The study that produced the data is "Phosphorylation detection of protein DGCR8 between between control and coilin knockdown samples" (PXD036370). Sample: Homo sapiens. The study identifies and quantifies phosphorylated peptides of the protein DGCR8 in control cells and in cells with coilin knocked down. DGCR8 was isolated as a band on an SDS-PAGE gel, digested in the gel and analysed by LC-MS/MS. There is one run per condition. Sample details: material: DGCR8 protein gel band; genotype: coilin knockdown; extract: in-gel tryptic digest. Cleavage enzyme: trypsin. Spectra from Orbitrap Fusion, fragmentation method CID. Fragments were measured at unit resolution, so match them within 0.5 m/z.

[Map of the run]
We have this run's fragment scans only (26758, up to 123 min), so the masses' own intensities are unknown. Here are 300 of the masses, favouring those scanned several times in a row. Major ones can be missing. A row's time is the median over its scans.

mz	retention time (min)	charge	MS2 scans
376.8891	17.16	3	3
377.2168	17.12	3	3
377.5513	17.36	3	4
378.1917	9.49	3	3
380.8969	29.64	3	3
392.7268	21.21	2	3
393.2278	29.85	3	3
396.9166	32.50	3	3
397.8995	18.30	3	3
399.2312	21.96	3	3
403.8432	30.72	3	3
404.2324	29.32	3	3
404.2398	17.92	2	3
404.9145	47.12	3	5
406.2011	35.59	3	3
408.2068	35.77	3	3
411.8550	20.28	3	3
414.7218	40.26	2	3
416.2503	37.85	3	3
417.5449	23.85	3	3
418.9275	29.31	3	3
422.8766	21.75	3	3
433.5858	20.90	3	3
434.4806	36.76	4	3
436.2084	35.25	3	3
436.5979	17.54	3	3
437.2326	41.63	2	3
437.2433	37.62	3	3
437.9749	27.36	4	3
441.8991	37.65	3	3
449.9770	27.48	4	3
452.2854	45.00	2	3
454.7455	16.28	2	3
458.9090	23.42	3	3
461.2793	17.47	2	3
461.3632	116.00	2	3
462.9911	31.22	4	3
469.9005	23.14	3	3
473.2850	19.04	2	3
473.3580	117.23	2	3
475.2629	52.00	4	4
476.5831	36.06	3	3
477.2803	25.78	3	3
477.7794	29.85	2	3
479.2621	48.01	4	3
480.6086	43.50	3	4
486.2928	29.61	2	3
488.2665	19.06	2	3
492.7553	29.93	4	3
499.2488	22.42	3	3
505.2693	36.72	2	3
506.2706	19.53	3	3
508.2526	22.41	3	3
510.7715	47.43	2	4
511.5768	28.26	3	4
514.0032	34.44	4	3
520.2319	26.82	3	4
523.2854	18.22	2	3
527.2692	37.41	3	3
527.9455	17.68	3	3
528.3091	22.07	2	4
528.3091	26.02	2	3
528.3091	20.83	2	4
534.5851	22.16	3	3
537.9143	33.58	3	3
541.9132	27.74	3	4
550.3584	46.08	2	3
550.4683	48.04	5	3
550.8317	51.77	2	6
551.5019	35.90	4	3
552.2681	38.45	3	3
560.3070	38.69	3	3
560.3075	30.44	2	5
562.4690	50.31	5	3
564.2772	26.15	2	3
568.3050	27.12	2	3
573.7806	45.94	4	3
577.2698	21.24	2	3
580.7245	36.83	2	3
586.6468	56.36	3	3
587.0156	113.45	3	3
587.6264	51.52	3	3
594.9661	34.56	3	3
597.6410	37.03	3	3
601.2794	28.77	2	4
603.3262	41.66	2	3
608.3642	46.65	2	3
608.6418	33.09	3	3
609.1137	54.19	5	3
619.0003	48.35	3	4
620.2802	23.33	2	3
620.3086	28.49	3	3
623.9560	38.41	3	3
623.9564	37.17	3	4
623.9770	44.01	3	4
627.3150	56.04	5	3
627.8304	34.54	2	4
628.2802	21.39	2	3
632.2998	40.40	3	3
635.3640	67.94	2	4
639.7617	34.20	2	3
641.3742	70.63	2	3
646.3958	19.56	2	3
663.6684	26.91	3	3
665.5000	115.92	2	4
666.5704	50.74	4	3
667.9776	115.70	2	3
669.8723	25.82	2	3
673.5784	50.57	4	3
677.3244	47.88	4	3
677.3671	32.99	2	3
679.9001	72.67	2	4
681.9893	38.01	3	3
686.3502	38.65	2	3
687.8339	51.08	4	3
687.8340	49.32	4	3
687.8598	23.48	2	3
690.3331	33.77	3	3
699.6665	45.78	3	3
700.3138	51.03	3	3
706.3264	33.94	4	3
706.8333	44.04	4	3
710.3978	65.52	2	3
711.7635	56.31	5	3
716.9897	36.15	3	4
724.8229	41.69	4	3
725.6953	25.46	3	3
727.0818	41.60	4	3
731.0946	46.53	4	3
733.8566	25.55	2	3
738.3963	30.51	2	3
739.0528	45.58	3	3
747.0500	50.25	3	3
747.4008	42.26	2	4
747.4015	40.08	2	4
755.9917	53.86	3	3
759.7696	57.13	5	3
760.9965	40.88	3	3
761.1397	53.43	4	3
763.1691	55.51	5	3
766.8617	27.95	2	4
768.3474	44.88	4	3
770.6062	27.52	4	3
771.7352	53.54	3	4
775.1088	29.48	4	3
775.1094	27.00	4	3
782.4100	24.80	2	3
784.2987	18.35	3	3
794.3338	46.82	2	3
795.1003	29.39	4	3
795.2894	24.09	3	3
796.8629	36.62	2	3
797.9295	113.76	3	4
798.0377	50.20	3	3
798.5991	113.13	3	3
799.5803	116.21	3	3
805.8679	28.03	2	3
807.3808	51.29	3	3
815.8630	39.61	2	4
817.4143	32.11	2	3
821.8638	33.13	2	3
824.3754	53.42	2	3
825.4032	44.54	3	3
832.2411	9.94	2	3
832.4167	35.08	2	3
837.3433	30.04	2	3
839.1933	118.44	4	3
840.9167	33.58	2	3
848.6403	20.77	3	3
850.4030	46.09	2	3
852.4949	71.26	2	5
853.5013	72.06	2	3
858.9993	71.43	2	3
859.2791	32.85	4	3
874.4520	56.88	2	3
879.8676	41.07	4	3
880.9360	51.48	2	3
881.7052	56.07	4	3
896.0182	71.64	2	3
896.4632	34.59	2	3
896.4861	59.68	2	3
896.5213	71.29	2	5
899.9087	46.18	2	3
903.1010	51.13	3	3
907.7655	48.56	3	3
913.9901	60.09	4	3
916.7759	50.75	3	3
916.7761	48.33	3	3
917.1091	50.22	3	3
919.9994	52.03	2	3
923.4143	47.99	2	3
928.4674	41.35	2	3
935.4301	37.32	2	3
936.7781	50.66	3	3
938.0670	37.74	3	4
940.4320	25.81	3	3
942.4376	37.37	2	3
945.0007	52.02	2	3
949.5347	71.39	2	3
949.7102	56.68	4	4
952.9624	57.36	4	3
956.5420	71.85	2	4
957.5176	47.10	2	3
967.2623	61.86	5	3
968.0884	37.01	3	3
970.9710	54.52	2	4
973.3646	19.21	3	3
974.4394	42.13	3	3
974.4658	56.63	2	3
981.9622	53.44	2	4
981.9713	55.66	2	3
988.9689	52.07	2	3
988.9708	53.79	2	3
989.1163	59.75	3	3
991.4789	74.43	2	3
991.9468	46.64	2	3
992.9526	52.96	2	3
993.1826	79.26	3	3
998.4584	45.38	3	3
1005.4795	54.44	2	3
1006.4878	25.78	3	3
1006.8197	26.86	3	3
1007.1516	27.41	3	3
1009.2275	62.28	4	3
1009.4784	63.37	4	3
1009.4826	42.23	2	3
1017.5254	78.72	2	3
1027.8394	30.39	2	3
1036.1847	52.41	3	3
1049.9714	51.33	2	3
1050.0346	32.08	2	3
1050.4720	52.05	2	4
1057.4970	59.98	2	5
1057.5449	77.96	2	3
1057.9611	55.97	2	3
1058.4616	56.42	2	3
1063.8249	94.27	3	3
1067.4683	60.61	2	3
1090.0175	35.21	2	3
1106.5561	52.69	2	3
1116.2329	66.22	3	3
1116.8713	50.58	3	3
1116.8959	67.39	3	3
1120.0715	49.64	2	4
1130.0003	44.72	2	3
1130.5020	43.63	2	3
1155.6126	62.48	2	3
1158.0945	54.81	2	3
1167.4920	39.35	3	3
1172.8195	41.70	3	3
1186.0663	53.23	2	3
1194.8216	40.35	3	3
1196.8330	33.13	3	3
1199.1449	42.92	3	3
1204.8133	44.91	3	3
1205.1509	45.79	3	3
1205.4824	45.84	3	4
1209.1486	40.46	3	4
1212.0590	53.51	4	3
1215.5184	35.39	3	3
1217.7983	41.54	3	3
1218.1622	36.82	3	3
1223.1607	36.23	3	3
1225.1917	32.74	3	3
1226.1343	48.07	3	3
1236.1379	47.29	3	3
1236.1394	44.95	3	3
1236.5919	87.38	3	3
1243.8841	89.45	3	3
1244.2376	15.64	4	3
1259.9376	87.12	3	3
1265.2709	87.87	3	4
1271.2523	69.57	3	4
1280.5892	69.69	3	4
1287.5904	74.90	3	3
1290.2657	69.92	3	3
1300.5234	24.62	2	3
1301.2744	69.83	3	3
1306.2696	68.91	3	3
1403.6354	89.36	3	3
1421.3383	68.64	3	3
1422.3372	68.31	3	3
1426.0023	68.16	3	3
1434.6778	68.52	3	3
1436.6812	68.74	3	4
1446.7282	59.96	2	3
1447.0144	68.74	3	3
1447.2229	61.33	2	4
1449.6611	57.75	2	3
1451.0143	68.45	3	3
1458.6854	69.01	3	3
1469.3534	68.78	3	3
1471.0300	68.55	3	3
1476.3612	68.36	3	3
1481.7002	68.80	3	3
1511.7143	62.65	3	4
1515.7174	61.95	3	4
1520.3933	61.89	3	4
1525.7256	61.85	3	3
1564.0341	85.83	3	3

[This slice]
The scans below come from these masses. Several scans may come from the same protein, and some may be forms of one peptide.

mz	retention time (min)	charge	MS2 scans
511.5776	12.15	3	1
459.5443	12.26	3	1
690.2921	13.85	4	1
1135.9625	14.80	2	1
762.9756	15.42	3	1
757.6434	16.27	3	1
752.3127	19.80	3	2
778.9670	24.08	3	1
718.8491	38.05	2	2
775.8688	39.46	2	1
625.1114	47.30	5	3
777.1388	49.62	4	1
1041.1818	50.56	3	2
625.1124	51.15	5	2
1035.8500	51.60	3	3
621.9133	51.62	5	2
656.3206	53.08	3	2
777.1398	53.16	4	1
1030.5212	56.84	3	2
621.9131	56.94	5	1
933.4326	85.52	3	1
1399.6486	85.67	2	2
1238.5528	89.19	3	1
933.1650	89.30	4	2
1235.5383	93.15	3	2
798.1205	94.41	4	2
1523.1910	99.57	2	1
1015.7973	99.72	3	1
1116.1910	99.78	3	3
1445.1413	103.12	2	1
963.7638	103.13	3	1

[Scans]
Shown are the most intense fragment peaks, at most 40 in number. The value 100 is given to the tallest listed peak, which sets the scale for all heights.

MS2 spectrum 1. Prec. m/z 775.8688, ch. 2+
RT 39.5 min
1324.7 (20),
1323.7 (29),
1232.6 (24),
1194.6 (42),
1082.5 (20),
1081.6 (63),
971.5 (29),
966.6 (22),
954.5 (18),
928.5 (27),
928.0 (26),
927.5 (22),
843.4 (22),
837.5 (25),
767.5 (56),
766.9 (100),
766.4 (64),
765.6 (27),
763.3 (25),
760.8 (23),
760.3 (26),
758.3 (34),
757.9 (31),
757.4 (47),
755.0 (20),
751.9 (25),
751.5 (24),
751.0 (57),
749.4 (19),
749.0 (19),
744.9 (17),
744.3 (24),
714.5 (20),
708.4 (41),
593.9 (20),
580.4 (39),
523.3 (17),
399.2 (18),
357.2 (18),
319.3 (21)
Sequences that fit: {"NLELDEEGAGGFTAK": "very strong"}
Explained peaks: 319.3 y3+, 357.2 b3+, 523.3 y5+, 580.4 y6+, 708.4 y8+, 714.5 b6+, 766.9 precursor-H2O++, 837.5 y9+, 843.4 b7+, 954.5 b9-NH3+, 966.6 y10+, 971.5 b9+, 1081.6 y11+, 1082.5 y11+ iso1, 1194.6 y12+, 1232.6 b12+, 1323.7 y13+, 1324.7 y13+ iso1

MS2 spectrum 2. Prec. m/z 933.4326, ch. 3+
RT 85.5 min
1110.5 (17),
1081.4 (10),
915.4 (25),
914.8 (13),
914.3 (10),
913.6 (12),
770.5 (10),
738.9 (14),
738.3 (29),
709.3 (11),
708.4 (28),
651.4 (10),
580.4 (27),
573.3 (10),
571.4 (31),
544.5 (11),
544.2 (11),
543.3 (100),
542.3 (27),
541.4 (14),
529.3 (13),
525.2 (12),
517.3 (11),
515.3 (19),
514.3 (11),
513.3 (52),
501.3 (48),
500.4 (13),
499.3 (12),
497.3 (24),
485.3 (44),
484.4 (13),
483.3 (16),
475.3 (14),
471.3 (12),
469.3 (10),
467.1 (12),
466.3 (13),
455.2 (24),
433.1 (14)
Relative to scan 1, this peptide measures about 1247.55 Da heavier. Recurring here: that scan's y6+, y8+ and y11+.
Sequences that fit: {"AVLDELEDFTDNLELDEEGAGGFTAK": "strong"}
Explained peaks: 466.3 y4+, 541.4 y11++, 580.4 y6+, 651.4 y7+, 708.4 y8+, 709.3 y8+ iso1, 738.3 b13++, 770.5 b7+, 1081.4 y11+

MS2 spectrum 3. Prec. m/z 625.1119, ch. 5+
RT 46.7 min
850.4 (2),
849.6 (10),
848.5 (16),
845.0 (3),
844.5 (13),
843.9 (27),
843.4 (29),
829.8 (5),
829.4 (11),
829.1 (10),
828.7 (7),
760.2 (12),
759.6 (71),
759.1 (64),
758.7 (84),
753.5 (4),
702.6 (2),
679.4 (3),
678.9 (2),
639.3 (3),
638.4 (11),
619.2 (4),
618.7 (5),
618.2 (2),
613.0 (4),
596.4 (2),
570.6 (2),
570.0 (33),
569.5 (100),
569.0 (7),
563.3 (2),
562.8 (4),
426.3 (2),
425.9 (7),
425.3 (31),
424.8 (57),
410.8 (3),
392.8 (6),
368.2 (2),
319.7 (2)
Sequences that fit: {"GRPPTEPLPDGW(diox)IM(ox)TFHNSGVPVYLHR": "very weak", "GRPPTEPLP(ox)DGW(diox)IMTFHNSGVPVYLHR": "very weak"}
Explained peaks (first sequence): 424.8 b8++, 425.3 y3+, 638.4 b6+, 639.3 b6+ iso1, 759.1 y19+++, 848.5 b8+, 849.6 b8+ iso1

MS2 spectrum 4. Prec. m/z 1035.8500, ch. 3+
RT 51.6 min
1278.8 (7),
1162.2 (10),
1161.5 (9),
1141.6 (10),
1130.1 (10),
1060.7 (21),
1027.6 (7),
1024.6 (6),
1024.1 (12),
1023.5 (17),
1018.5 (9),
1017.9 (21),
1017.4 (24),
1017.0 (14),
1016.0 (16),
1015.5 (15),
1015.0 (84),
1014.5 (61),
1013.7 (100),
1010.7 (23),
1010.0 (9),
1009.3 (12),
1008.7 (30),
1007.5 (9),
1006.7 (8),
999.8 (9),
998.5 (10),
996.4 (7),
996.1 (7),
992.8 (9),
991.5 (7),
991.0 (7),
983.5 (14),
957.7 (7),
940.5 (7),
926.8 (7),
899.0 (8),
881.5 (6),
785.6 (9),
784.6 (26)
Sequences that fit: {"GRPPTEPLPDGW(ox)IM(ox)TFHNSGVPVYLHR": "very weak", "GRPPTEPLPDGWIM(ox)TFH(ox)NSGVPVYLHR": "very weak"}
Explained peaks (first sequence): 784.6 y6+, 785.6 y6+ iso1, 940.5 y8+, 1010.7 y9-NH3+, 1023.5 y17++, 1027.6 y9+, 1060.7 b10+, 1141.6 y10+, 1161.5 b21++, 1278.8 y11+

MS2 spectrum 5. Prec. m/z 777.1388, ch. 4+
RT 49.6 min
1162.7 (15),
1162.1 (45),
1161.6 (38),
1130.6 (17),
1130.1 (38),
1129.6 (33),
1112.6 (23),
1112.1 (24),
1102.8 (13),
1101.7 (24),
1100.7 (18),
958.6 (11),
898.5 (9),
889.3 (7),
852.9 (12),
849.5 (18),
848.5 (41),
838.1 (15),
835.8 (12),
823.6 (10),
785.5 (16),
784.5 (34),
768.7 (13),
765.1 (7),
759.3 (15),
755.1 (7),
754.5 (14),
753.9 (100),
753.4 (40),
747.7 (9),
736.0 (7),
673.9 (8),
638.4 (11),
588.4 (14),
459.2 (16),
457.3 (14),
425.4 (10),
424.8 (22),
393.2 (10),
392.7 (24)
Sequences that fit: {"GRPPTEPLPDGWIM(ox)TFH(ox)NSGVPVYLHR": "very weak", "GRPPTEPLPDGW(ox)IM(ox)TFHNSGVPVYLHR": "very weak"}
Explained peaks (first sequence): 392.7 y6++, 424.8 b8++, 425.4 y3+, 588.4 y4+, 638.4 b6+, 753.4 y19+++, 784.5 y6+, 785.5 y6+ iso1, 848.5 b8+, 849.5 b8+ iso1, 1112.1 b20++, 1129.6 y19++, 1161.6 b21++

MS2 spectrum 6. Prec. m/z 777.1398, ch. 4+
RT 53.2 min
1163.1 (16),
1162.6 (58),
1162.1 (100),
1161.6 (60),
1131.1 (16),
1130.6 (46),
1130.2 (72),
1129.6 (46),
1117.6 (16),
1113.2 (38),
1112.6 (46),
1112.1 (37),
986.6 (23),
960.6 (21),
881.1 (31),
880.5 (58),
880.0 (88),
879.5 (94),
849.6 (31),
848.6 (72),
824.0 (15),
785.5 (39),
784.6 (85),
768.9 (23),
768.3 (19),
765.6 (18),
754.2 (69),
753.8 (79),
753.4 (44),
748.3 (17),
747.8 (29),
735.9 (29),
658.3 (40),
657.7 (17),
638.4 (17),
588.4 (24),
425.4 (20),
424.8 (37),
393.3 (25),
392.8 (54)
Sequences that fit: {"GRPPTEPLPDGWIM(ox)TFH(ox)NSGVPVYLHR": "very weak", "GRPPTEPLPDGW(ox)IM(ox)TFHNSGVPVYLHR": "very weak"}
Explained peaks (first sequence): 392.8 y6++, 424.8 b8++, 425.4 y3+, 588.4 y4+, 638.4 b6+, 753.8 y19+++, 784.6 y6+, 785.5 y6+ iso1, 848.6 b8+, 849.6 b8+ iso1, 1112.1 b20++, 1117.6 b11+, 1129.6 y19++, 1161.6 b21++

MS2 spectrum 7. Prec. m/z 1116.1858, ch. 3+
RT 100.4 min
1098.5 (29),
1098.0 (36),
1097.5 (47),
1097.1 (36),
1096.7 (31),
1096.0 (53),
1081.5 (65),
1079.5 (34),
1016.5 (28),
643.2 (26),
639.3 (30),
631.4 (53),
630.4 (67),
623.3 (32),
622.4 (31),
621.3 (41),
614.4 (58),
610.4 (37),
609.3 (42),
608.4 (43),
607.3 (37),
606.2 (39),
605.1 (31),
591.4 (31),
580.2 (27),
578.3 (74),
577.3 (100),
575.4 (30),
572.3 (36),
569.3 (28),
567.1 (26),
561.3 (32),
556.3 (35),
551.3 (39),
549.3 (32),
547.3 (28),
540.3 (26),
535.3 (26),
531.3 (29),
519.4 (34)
Sequences that fit: {"RVEYAVLDELEDFTDN(deam)LELDEEGAGGFTAK": "very weak"}
Explained peaks: 531.3 b4-NH3+, 580.2 y6+, 1081.5 y11+

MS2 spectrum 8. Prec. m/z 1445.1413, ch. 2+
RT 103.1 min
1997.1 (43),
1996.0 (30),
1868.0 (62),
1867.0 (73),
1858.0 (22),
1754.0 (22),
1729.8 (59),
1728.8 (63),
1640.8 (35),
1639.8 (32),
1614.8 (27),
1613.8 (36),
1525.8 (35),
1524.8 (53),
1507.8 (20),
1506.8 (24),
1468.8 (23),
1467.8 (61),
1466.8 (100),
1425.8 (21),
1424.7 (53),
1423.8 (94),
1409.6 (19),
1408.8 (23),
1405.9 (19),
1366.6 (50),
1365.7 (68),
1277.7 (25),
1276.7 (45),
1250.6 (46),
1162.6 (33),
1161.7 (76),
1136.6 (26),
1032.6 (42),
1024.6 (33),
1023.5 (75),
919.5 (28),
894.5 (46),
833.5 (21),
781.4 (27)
Sequences that fit: {"VEYAVLDELEDFTDNLELDEEGAGGF": "strong"}
Explained peaks: 781.4 y8+, 894.5 y9+, 919.5 b8+, 1023.5 y10+, 1024.6 y10+ iso1, 1032.6 b9+, 1136.6 y11+, 1161.7 b10+, 1162.6 b10+ iso1, 1250.6 y12+, 1276.7 b11+, 1277.7 b11+ iso1, 1365.7 y13+, 1366.6 y13+ iso1, 1405.9 b12-H2O+, 1423.8 b12+, 1424.7 b12+ iso1, 1466.8 y14+, 1467.8 y14+ iso1, 1506.8 b13-H2O+, 1507.8 b13-H2O+ iso1, 1524.8 b13+, 1525.8 b13+ iso1, 1613.8 y15+, 1614.8 y15+ iso1, 1639.8 b14+, 1640.8 b14+ iso1, 1728.8 y16+, 1729.8 y16+ iso1, 1754.0 b15+, 1858.0 y17+, 1867.0 b16+, 1868.0 b16+ iso1, 1996.0 b17+, 1997.1 b17+ iso1

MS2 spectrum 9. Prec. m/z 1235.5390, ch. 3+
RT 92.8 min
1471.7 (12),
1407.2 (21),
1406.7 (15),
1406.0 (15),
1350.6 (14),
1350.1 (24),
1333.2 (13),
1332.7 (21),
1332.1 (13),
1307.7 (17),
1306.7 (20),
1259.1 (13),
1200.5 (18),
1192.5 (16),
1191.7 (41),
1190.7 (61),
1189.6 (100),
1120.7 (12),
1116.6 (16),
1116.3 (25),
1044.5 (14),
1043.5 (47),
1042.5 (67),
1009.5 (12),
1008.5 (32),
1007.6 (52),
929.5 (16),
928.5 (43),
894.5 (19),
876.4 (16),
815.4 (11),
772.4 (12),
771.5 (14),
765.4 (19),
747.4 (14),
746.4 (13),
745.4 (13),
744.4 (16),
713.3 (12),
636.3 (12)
Sequences that fit: {"DRVDEEALNFPYEDDFDNDVDALLEEGLC(triox)APK": "very weak"}
Explained peaks: 636.3 y6+, 744.4 b6+, 747.4 y7-H2O+, 765.4 y7+, 815.4 b7+, 876.4 y8-H2O+, 894.5 y8+, 928.5 b8+, 929.5 b8+ iso1, 1007.6 y9+, 1008.5 y9+ iso1, 1042.5 b9+, 1043.5 b9+ iso1, 1120.7 y10+, 1189.6 b10+, 1190.7 b10+ iso1, 1191.7 y11+, 1306.7 y12+, 1307.7 y12+ iso1, 1332.1 y23++

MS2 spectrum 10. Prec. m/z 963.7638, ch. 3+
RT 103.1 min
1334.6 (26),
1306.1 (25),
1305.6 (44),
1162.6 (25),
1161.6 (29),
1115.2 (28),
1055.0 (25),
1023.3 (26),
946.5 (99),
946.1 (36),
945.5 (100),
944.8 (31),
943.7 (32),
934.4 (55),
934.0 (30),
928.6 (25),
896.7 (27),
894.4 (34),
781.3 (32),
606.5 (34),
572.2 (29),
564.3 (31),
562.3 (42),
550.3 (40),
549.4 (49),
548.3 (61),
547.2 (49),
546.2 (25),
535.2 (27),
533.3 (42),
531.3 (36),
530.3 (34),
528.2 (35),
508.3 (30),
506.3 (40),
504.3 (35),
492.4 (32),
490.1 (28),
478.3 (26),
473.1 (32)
Same neutral mass as scan 8, at another charge and at about the same time. Shared peaks include that scan's b10+, y8+, y9+ and y10+.
Sequences that fit: {"VEYAVLDELEDFTDNLELDEEGAGGF": "weak"}
Explained peaks: 562.3 b5+, 781.3 y8+, 894.4 y9+, 934.0 b16++, 1023.3 y10+, 1055.0 b18++, 1161.6 b10+, 1162.6 b10+ iso1, 1305.6 b23++

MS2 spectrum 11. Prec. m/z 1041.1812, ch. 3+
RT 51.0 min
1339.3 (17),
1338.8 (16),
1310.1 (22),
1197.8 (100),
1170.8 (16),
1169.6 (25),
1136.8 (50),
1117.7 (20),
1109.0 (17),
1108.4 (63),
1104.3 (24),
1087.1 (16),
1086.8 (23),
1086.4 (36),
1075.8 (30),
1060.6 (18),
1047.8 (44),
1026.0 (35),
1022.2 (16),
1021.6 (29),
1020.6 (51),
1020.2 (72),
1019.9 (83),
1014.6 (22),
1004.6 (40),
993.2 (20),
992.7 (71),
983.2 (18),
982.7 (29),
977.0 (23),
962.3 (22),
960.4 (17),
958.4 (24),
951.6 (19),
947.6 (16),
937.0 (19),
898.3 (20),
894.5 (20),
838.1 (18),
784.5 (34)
Sequences that fit: no reliable match

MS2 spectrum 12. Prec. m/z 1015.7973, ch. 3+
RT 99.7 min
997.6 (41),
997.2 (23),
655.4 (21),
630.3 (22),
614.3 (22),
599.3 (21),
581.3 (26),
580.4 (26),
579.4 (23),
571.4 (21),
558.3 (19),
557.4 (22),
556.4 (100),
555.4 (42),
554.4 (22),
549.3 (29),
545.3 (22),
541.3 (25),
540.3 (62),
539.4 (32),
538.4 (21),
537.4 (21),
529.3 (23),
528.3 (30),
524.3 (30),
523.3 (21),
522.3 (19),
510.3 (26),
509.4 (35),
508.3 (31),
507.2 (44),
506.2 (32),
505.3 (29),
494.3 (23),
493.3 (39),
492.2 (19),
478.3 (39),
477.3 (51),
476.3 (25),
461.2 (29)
Sequences that fit: {"RVEYAVLDELEDFTDNLELDEEGAGGF": "weak"}
Explained peaks: 537.4 y6+

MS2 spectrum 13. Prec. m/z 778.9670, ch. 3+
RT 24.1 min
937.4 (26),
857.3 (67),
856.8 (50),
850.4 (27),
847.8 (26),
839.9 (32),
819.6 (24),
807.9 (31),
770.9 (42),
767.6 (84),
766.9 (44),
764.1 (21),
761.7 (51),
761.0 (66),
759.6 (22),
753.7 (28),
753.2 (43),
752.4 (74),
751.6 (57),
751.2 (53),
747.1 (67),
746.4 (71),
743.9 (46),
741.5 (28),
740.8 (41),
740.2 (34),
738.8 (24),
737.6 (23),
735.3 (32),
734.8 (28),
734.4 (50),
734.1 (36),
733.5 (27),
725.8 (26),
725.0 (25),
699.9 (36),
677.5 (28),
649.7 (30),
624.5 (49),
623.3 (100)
Sequences that fit: {"YGGDS(ph)DHPSDGETSVQPMM(ox)TK": "very weak", "YGGDSDHPS(ph)DGETSVQPMM(ox)TK": "very weak", "YGGDSDHPSDGET(ph)SVQPM(ox)MTK": "very weak", "YGGDSDHPSDGET(ph)SVQPMM(ox)TK": "very weak"}
Explained peaks (first sequence): 623.3 y5+, 624.5 y5+ iso1, 649.7 b12++, 699.9 b13++, 746.4 precursor-H3PO4+++, 850.4 y7+, 937.4 y8+

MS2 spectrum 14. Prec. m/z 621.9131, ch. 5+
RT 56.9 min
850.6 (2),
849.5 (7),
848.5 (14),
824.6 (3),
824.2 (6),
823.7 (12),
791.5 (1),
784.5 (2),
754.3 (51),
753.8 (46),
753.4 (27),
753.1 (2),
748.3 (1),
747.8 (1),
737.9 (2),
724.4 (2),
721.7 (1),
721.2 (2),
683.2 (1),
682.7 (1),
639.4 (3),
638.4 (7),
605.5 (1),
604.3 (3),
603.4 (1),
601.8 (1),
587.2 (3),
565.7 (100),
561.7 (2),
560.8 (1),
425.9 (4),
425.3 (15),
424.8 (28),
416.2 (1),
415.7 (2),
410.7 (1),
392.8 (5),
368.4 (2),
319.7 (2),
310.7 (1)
Sequences that fit: not identified

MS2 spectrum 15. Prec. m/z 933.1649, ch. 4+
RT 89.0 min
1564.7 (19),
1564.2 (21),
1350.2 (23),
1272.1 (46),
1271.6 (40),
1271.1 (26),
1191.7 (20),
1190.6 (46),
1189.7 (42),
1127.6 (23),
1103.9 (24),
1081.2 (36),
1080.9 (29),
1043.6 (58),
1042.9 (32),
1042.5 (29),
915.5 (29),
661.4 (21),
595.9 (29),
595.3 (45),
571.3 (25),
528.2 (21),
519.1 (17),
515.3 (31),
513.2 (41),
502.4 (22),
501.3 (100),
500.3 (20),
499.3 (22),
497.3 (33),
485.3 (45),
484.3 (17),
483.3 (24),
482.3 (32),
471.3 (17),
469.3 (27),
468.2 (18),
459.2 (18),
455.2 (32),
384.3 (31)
Sequences that fit: {"DRVDEEALNFPYEDDFDNDVDALLEEGLC(cam)AP(ox)K": "very weak", "DRVDEEALNFP(ox)YEDDFDNDVDALLEEGLC(cam)APK": "very weak"}
Explained peaks (first sequence): 468.2 b4-H2O+, 469.3 b4-NH3+, 595.3 b10++, 661.4 y6+, 1042.5 b9+, 1127.6 y10-H2O+, 1189.7 b10+, 1271.1 y22++

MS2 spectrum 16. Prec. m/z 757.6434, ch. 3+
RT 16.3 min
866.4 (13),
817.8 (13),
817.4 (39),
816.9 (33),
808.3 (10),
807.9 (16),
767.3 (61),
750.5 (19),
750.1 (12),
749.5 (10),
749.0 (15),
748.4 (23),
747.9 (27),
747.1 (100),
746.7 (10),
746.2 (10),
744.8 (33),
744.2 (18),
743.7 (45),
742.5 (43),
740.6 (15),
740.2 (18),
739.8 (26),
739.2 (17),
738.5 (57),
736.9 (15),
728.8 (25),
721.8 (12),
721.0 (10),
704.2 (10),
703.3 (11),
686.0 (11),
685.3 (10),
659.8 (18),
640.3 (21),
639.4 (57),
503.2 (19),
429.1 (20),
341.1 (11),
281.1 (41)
Sequences that fit: {"YGGDSDHPSDGETSVQPM(ox)M(ox)TK": "strong"}
Explained peaks: 639.4 y5+, 640.3 y5+ iso1, 659.8 b13++, 703.3 b14++ or y20+++, 721.8 y13++, 767.3 y6+, 807.9 b16-H2O++, 816.9 b16++, 866.4 y7+

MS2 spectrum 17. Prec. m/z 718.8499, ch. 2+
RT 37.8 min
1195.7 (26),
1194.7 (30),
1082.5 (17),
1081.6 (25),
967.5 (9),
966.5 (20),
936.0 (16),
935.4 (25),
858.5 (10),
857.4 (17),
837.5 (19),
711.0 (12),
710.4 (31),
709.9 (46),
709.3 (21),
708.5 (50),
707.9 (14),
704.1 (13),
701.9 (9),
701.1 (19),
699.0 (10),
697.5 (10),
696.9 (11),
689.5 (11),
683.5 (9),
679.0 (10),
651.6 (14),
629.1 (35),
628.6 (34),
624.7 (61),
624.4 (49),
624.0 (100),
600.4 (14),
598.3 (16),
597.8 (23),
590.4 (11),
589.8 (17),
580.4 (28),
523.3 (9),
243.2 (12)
Against scan 1, this peptide measures about 114.04 Da lighter. The peaks in common include scan 1's y5+, y6+, y8+, y9+, y10+, y11+ and y12+. Shifted by that mass: that scan's b3+ to 243.2 (b2+ here), b6+ to 600.4 (b5+ here), b9+ to 857.4 (b8+ here).
Sequences that fit: {"LELDEEGAGGFTAK": "very strong"}
Explained peaks: 243.2 b2+, 523.3 y5+, 580.4 y6+, 597.8 y12++, 600.4 b5+, 651.6 y7+, 708.5 y8+, 709.3 y8+ iso1, 709.9 precursor-H2O++, 837.5 y9+, 857.4 b8+, 858.5 b8+ iso1, 966.5 y10+, 967.5 y10+ iso1, 1081.6 y11+, 1082.5 y11+ iso1, 1194.7 y12+, 1195.7 y12+ iso1

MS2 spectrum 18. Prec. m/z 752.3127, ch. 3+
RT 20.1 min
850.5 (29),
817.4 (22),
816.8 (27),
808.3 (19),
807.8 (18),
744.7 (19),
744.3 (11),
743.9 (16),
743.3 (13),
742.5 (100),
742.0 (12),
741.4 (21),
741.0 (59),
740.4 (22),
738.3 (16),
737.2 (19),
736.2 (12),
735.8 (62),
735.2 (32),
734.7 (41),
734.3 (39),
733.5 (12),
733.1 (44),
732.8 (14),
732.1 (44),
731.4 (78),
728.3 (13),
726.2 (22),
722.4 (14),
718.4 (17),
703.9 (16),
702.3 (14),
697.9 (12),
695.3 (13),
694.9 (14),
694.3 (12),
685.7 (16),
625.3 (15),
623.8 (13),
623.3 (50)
Sequences that fit: {"YGGDSDHPSDGETSVQPMM(ox)TK": "very weak", "YGGDSDHPSDGETSVQPM(ox)MTK": "very weak"}
Explained peaks (first sequence): 623.3 y5+, 816.8 b16++, 850.5 y7+

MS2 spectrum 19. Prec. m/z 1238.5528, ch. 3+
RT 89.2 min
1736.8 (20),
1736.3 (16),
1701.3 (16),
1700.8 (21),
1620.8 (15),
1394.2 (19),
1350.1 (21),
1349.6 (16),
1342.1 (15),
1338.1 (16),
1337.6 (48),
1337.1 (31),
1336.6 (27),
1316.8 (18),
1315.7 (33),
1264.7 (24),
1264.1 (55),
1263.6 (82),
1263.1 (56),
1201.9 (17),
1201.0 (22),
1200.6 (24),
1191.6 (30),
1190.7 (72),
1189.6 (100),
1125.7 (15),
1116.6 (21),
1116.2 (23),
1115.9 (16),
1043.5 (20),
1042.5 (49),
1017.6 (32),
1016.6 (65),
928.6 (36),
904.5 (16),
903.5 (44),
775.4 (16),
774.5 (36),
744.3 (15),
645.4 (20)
Sequences that fit: {"DRVDEEALNFPYEDDFDNDVDALLEEGLC(cam)APK": "strong"}
Explained peaks: 645.4 y6+, 744.3 b6+, 774.5 y7+, 775.4 y7+ iso1, 903.5 y8+, 904.5 y8+ iso1, 928.6 b8+, 1016.6 y9+, 1017.6 y9+ iso1, 1042.5 b9+, 1043.5 b9+ iso1, 1189.6 b10+, 1190.7 b10+ iso1, 1263.1 y22++, 1315.7 y12+, 1316.8 y12+ iso1, 1336.6 y23++, 1349.6 b23++

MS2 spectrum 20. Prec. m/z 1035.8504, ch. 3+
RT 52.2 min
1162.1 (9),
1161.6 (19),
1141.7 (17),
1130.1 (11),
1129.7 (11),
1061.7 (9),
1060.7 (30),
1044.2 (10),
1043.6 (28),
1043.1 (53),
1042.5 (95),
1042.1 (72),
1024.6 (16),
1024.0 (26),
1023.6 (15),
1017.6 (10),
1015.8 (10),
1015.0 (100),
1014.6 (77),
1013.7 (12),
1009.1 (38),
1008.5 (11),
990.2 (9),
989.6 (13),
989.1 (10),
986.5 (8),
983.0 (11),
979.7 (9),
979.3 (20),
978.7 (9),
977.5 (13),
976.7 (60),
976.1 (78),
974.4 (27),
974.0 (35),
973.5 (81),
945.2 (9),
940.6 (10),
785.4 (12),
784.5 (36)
Sequences that fit: {"GRPPTEPLPDGWIM(ox)TFH(ox)NSGVPVYLHR": "very weak", "GRPPTEPLPDGW(ox)IM(ox)TFHNSGVPVYLHR": "very weak"}
Explained peaks (first sequence): 784.5 y6+, 785.4 y6+ iso1, 940.6 y8+, 983.0 b17++, 1023.6 y17++, 1060.7 b10+, 1061.7 b10+ iso1, 1129.7 y19++, 1141.7 y10+, 1161.6 b21++

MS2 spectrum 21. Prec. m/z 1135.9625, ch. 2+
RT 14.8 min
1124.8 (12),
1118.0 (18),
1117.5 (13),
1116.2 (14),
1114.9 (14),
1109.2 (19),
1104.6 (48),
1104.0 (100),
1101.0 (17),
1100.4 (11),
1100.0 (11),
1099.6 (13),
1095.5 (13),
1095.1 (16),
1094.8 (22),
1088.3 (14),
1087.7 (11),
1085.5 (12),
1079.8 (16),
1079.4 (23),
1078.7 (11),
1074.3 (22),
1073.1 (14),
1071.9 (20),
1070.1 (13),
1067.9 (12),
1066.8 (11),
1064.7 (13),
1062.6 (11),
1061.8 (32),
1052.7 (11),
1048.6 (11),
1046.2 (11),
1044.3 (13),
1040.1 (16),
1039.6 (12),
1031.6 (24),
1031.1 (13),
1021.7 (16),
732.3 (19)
Sequences that fit: {"YGGDSDHPSDGETSVQPM(ox)M(ox)TK": "weak"}
Explained peaks: 732.3 b7+, 1088.3 b11+

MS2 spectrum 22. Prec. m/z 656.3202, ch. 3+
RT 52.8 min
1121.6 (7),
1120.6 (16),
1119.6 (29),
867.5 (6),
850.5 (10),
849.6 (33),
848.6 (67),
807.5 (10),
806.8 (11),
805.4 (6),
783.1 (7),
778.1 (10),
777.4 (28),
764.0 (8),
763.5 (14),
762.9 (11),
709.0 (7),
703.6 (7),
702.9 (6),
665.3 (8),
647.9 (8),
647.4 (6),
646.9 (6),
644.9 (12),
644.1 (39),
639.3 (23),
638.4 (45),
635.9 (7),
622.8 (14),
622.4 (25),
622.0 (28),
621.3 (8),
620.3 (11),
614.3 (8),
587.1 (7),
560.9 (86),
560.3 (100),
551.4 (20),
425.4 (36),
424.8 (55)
Sequences that fit: {"GRPPTEPLPDGWIM(ox)TFH": "weak", "GRPPTEPLPDGWIMTFH(ox)": "very weak"}
Explained peaks (first sequence): 424.8 b8++, 551.4 y4+, 560.3 y9++, 620.3 b6-H2O+, 638.4 b6+, 639.3 b6+ iso1, 665.3 y11++, 709.0 b13++, 848.6 b8+, 849.6 b8+ iso1, 850.5 y6+, 1119.6 y9+, 1120.6 y9+ iso1

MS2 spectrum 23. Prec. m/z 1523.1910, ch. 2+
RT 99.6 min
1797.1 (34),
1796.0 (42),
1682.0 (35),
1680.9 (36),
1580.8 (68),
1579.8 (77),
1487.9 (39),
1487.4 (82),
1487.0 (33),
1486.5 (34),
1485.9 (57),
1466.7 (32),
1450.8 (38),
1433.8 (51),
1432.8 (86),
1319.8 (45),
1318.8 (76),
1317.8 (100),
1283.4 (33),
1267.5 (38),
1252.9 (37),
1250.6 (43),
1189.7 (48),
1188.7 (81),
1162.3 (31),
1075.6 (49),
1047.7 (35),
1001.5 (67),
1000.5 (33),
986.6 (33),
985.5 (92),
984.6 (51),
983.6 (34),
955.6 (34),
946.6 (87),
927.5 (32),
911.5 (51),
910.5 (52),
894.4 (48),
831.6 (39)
Compared with scan 8, this peptide measures about 156.10 Da heavier. Shared peaks include scan 8's y9+, y12+ and y14+. Moved by the same mass: scan 8's b8+ to 1075.6 (b9+ here), b9+ to 1188.7 (b10+ here), b10+ to 1317.8 (b11+ here), b11+ to 1432.8 (b12+ here), b12+ to 1579.8 (b13+ here).
Sequences that fit: {"RVEYAVLDELEDFTDNLELDEEGAGGF": "strong"}
Explained peaks: 831.6 b7+, 894.4 y9+, 946.6 b8+, 1047.7 a9+, 1075.6 b9+, 1188.7 b10+, 1189.7 b10+ iso1, 1250.6 y12+, 1317.8 b11+, 1318.8 b11+ iso1, 1432.8 b12+, 1433.8 b12+ iso1, 1466.7 y14+, 1579.8 b13+, 1580.8 b13+ iso1, 1680.9 b14+, 1682.0 b14+ iso1, 1796.0 b15+, 1797.1 b15+ iso1

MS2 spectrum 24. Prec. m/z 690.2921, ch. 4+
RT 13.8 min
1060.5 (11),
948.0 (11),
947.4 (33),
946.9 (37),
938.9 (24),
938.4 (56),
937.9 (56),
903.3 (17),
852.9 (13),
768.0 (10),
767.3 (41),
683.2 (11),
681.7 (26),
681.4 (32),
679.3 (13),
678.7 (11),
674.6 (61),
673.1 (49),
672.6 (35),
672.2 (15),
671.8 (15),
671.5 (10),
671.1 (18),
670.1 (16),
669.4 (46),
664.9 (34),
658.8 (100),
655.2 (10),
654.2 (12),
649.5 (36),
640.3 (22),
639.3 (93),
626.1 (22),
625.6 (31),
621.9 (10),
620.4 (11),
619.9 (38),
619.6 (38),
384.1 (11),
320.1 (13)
Sequences that fit: {"TEEKYGGDSDHPSDGETSVQPM(diox)MTK": "very weak", "TEEKYGGDSDHPSDGETSVQPMM(diox)TK": "very weak"}
Explained peaks (first sequence): 320.1 y5++, 384.1 y6++, 639.3 y5+, 640.3 y5+ iso1, 658.8 b12++, 664.9 b19+++, 767.3 y6+, 852.9 b16++, 903.3 b17++, 946.9 b18++, 1060.5 b20++

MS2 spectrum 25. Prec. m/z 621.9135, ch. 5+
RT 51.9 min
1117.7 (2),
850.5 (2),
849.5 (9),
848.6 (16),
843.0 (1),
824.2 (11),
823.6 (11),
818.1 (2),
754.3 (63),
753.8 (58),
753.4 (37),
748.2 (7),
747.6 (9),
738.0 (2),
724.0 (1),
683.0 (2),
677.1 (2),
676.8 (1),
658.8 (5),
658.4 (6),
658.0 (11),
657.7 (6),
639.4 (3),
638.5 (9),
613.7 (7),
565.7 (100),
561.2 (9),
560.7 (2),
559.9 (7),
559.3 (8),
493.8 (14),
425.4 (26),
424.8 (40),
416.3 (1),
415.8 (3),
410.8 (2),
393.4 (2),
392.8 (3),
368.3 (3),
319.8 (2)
Sequences that fit: {"GRPPTEPLPDGW(ox)IM(ox)TFHNSGVPVYLHR": "very weak", "GRPPTEPLPDGWIM(ox)TFH(ox)NSGVPVYLHR": "very weak"}
Explained peaks (first sequence): 368.3 b7++, 392.8 y6++, 424.8 b8++, 425.4 y3+, 559.3 b11++, 638.5 b6+, 639.4 b6+ iso1, 747.6 y19-H2O+++, 753.8 y19+++, 823.6 y21+++, 848.6 b8+, 849.5 b8+ iso1, 1117.7 b11+

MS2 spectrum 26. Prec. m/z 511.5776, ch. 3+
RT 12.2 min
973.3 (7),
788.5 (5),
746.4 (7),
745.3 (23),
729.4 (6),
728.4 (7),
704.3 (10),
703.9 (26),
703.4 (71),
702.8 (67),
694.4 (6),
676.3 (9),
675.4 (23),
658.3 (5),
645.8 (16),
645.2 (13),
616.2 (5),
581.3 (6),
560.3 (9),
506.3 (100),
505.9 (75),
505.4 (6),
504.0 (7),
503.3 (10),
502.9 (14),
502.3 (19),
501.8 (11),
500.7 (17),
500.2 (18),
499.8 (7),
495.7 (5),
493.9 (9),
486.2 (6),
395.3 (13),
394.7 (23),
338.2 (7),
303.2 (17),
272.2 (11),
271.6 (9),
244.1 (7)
Sequences that fit: {"KDEENELDQEKR": "very strong"}
Explained peaks: 244.1 b2+, 303.2 y2+, 338.2 y5++, 394.7 y6++, 502.3 b4+, 505.9 precursor-H2O+++, 560.3 y4+, 616.2 b5+, 645.8 y10++, 658.3 y5-NH3+, 675.4 y5+, 676.3 y5+ iso1, 702.8 y11++, 728.4 b6-NH3+, 745.3 b6+, 746.4 b6+ iso1, 788.5 y6+, 973.3 b8+

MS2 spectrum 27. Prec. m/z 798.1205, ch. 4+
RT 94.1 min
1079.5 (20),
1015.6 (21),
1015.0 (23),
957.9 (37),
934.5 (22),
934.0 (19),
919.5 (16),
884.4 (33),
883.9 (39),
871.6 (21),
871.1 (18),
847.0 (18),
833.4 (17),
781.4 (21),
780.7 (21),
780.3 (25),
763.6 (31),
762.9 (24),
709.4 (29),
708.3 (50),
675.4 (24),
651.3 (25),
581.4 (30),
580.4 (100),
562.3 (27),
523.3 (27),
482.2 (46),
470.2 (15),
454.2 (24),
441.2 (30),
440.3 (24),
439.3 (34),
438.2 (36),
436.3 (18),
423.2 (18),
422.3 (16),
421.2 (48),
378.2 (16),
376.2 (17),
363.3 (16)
Against scan 2, the neutral mass is about 391.18 Da heavier. The peaks in common include that scan's y6+, y7+ and y8+. Moved by the same mass, divided by the ion's charge: scan 2's b13++ to 934.0 (b16++ here).
Sequences that fit: {"VEYAVLDELEDFTDNLELDEEGAGGFTAK": "strong"}
Explained peaks: 523.3 y5+, 562.3 b5+, 580.4 y6+, 581.4 y6+ iso1, 651.3 y7+, 675.4 b6+, 708.3 y8+, 709.4 y8+ iso1, 833.4 y16++, 883.9 y17++, 919.5 b8+, 934.0 b16++, 957.9 y18++, 1015.0 y19++, 1079.5 y20++

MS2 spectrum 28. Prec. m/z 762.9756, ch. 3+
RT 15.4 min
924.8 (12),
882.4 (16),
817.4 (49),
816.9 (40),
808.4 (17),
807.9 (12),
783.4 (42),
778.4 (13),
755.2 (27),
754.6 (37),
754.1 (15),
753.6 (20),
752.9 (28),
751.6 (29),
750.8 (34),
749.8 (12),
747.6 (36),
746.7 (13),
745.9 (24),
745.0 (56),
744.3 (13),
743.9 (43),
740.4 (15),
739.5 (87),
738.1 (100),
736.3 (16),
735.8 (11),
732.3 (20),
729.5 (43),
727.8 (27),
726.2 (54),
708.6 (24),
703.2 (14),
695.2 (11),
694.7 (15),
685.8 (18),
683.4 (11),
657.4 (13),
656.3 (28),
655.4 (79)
Sequences that fit: {"YGGDSDHPSDGETSVQPM(diox)M(ox)TK": "very weak"}
Explained peaks: 655.4 y5+, 656.3 y5+ iso1, 732.3 b7+, 752.9 b15++, 778.4 y14++, 783.4 y6+, 816.9 b16++, 882.4 y7+

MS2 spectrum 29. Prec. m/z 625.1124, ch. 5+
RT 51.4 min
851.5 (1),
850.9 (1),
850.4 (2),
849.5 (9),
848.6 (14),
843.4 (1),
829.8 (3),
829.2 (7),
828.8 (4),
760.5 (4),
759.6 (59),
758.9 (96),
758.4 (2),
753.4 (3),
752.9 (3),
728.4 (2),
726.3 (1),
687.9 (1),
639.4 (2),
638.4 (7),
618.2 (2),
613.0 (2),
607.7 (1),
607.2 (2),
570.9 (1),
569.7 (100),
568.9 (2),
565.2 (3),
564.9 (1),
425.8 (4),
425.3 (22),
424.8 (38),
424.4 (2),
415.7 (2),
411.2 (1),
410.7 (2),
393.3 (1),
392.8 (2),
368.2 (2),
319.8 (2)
Sequences that fit: unassigned

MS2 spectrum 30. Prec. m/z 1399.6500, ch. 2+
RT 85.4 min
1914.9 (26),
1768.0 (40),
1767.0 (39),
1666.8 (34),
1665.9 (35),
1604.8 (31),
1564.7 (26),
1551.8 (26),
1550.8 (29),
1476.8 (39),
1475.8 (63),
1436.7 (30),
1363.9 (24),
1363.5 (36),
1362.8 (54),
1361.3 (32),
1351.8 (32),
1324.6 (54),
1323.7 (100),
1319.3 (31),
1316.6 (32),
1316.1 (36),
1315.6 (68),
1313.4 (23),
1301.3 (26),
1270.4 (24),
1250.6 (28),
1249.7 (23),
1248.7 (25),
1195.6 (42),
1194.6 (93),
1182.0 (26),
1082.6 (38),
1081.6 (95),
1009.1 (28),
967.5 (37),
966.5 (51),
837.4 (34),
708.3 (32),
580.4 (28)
The same neutral mass as scan 2, at another charge and at about the same time. Shared peaks include that scan's y6+, y8+ and y11+.
Sequences that fit: {"AVLDELEDFTDNLELDEEGAGGFTAK": "strong"}
Explained peaks: 580.4 y6+, 708.3 y8+, 837.4 y9+, 966.5 y10+, 967.5 y10+ iso1, 1081.6 y11+, 1082.6 y11+ iso1, 1194.6 y12+, 1195.6 y12+ iso1, 1248.7 b11+, 1249.7 b11+ iso1, 1323.7 y13+, 1324.6 y13+ iso1, 1362.8 b12+, 1436.7 y14+, 1475.8 b13+, 1476.8 b13+ iso1, 1550.8 y15+, 1551.8 y15+ iso1, 1604.8 b14+, 1665.9 y16+, 1666.8 y16+ iso1, 1767.0 y17+, 1768.0 y17+ iso1

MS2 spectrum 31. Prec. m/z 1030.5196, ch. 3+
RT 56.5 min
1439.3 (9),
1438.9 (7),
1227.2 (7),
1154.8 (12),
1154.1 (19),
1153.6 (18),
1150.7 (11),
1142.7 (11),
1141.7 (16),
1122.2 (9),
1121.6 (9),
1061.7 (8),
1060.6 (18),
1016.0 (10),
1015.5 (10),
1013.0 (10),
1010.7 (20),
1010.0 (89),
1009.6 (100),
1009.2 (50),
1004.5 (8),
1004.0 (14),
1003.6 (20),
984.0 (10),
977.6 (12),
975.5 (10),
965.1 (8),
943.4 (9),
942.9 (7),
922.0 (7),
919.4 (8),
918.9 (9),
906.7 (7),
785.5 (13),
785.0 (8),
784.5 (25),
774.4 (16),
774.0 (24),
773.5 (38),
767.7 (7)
Sequences that fit: {"GRPPTEPLPDGWIM(ox)TFHNSGVPVYLHR": "weak"}
Explained peaks: 773.5 b14-H2O++, 784.5 y6+, 906.7 b16++, 1009.6 y9-H2O+, 1016.0 y17++, 1060.6 b10+, 1061.7 b10+ iso1, 1121.6 y19++, 1141.7 y10+, 1142.7 y10+ iso1, 1153.6 b21++, 1438.9 y25++

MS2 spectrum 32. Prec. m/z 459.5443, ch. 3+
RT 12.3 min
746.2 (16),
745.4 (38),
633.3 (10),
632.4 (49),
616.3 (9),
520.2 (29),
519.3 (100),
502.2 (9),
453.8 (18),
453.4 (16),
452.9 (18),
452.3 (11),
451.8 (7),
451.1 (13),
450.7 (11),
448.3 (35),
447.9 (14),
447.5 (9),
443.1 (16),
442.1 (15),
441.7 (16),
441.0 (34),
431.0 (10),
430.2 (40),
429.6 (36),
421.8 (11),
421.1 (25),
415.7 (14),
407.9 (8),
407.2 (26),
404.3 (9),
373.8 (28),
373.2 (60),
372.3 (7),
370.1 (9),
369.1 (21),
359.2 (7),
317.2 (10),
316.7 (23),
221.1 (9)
Compared with scan 26, the neutral mass is about 156.10 Da lighter. Recurring here: scan 26's b4+ and b6+. Shifted by that mass, divided by the ion's charge: that scan's y4+ to 404.3 (y3+ here), y5+ to 519.3 (y4+ here), y6+ to 632.4 (y5+ here), y6++ to 316.7 (y5++ here).
Sequences that fit: {"KDEENELDQEK": "very strong"}
Explained peaks: 316.7 y5++, 372.3 y6-H2O++, 373.2 b3+ or b6++, 404.3 y3+, 430.2 b7++, 453.8 precursor-H2O+++, 502.2 b4+, 519.3 y4+, 520.2 y4+ iso1, 632.4 y5+, 633.3 y5+ iso1, 745.4 b6+, 746.2 b6+ iso1

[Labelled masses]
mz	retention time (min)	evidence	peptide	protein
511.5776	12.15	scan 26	KDEENELDQEKR	DGCR8
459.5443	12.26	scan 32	KDEENELDQEK	DGCR8
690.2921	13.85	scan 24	TEEKYGGDSDHPSDGETSVQPM(diox)MTK (only a guess)	DGCR8, if the peptide is right
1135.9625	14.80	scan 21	YGGDSDHPSDGETSVQPM(ox)M(ox)TK (uncertain)	DGCR8, if the peptide is right
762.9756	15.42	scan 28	YGGDSDHPSDGETSVQPM(diox)M(ox)TK (only a guess)	DGCR8, if the peptide is right
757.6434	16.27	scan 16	YGGDSDHPSDGETSVQPM(ox)M(ox)TK	DGCR8
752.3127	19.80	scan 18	YGGDSDHPSDGETSVQPMM(ox)TK (only a guess)	DGCR8, if the peptide is right
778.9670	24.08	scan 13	YGGDS(ph)DHPSDGETSVQPMM(ox)TK (only a guess)	DGCR8, if the peptide is right
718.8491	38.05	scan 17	LELDEEGAGGFTAK	DGCR8
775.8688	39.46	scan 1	NLELDEEGAGGFTAK	DGCR8
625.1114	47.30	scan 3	GRPPTEPLPDGW(diox)IM(ox)TFHNSGVPVYLHR (only a guess)	DGCR8, if the peptide is right
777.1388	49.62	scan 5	GRPPTEPLPDGWIM(ox)TFH(ox)NSGVPVYLHR (only a guess)	DGCR8, if the peptide is right
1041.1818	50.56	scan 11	unknown	-
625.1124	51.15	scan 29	unknown	-
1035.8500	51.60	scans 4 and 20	GRPPTEPLPDGW(ox)IM(ox)TFHNSGVPVYLHR (only a guess)	DGCR8, if the peptide is right
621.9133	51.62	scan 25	GRPPTEPLPDGW(ox)IM(ox)TFHNSGVPVYLHR (only a guess)	DGCR8, if the peptide is right
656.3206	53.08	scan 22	GRPPTEPLPDGWIM(ox)TFH (uncertain)	DGCR8, if the peptide is right
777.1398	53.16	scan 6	GRPPTEPLPDGWIM(ox)TFH(ox)NSGVPVYLHR (only a guess)	DGCR8, if the peptide is right
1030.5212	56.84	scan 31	GRPPTEPLPDGWIM(ox)TFHNSGVPVYLHR (uncertain)	DGCR8, if the peptide is right
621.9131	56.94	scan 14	unknown	-
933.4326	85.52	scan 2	AVLDELEDFTDNLELDEEGAGGFTAK	DGCR8
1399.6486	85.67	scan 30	AVLDELEDFTDNLELDEEGAGGFTAK	DGCR8
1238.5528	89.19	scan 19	DRVDEEALNFPYEDDFDNDVDALLEEGLC(cam)APK	DGCR8
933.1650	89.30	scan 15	DRVDEEALNFPYEDDFDNDVDALLEEGLC(cam)AP(ox)K (only a guess)	DGCR8, if the peptide is right
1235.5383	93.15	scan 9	DRVDEEALNFPYEDDFDNDVDALLEEGLC(triox)APK (only a guess)	DGCR8, if the peptide is right
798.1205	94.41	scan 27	VEYAVLDELEDFTDNLELDEEGAGGFTAK	DGCR8
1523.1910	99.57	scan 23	RVEYAVLDELEDFTDNLELDEEGAGGF	DGCR8
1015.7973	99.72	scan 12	RVEYAVLDELEDFTDNLELDEEGAGGF (only a guess)	DGCR8, if the peptide is right
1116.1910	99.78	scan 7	RVEYAVLDELEDFTDN(deam)LELDEEGAGGFTAK (only a guess)	DGCR8, if the peptide is right
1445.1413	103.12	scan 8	VEYAVLDELEDFTDNLELDEEGAGGF	DGCR8
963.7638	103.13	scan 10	VEYAVLDELEDFTDNLELDEEGAGGF (uncertain)	DGCR8, if the peptide is right

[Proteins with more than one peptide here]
- Scans 1, 2, 8, 16, 17, 19, 23, 26, 27, 30 and 32: 10 peptides of Microprocessor complex subunit DGCR8 (DGCR8, Q8WYQ5). These scans cover residues 182-222, 228-259 and 267-287 of its 773 residues. Scans 3, 4, 5, 6, 7, 9, 10, 12, 13, 15, 18, 20, 21, 22, 24, 25, 28 and 31 may belong here too.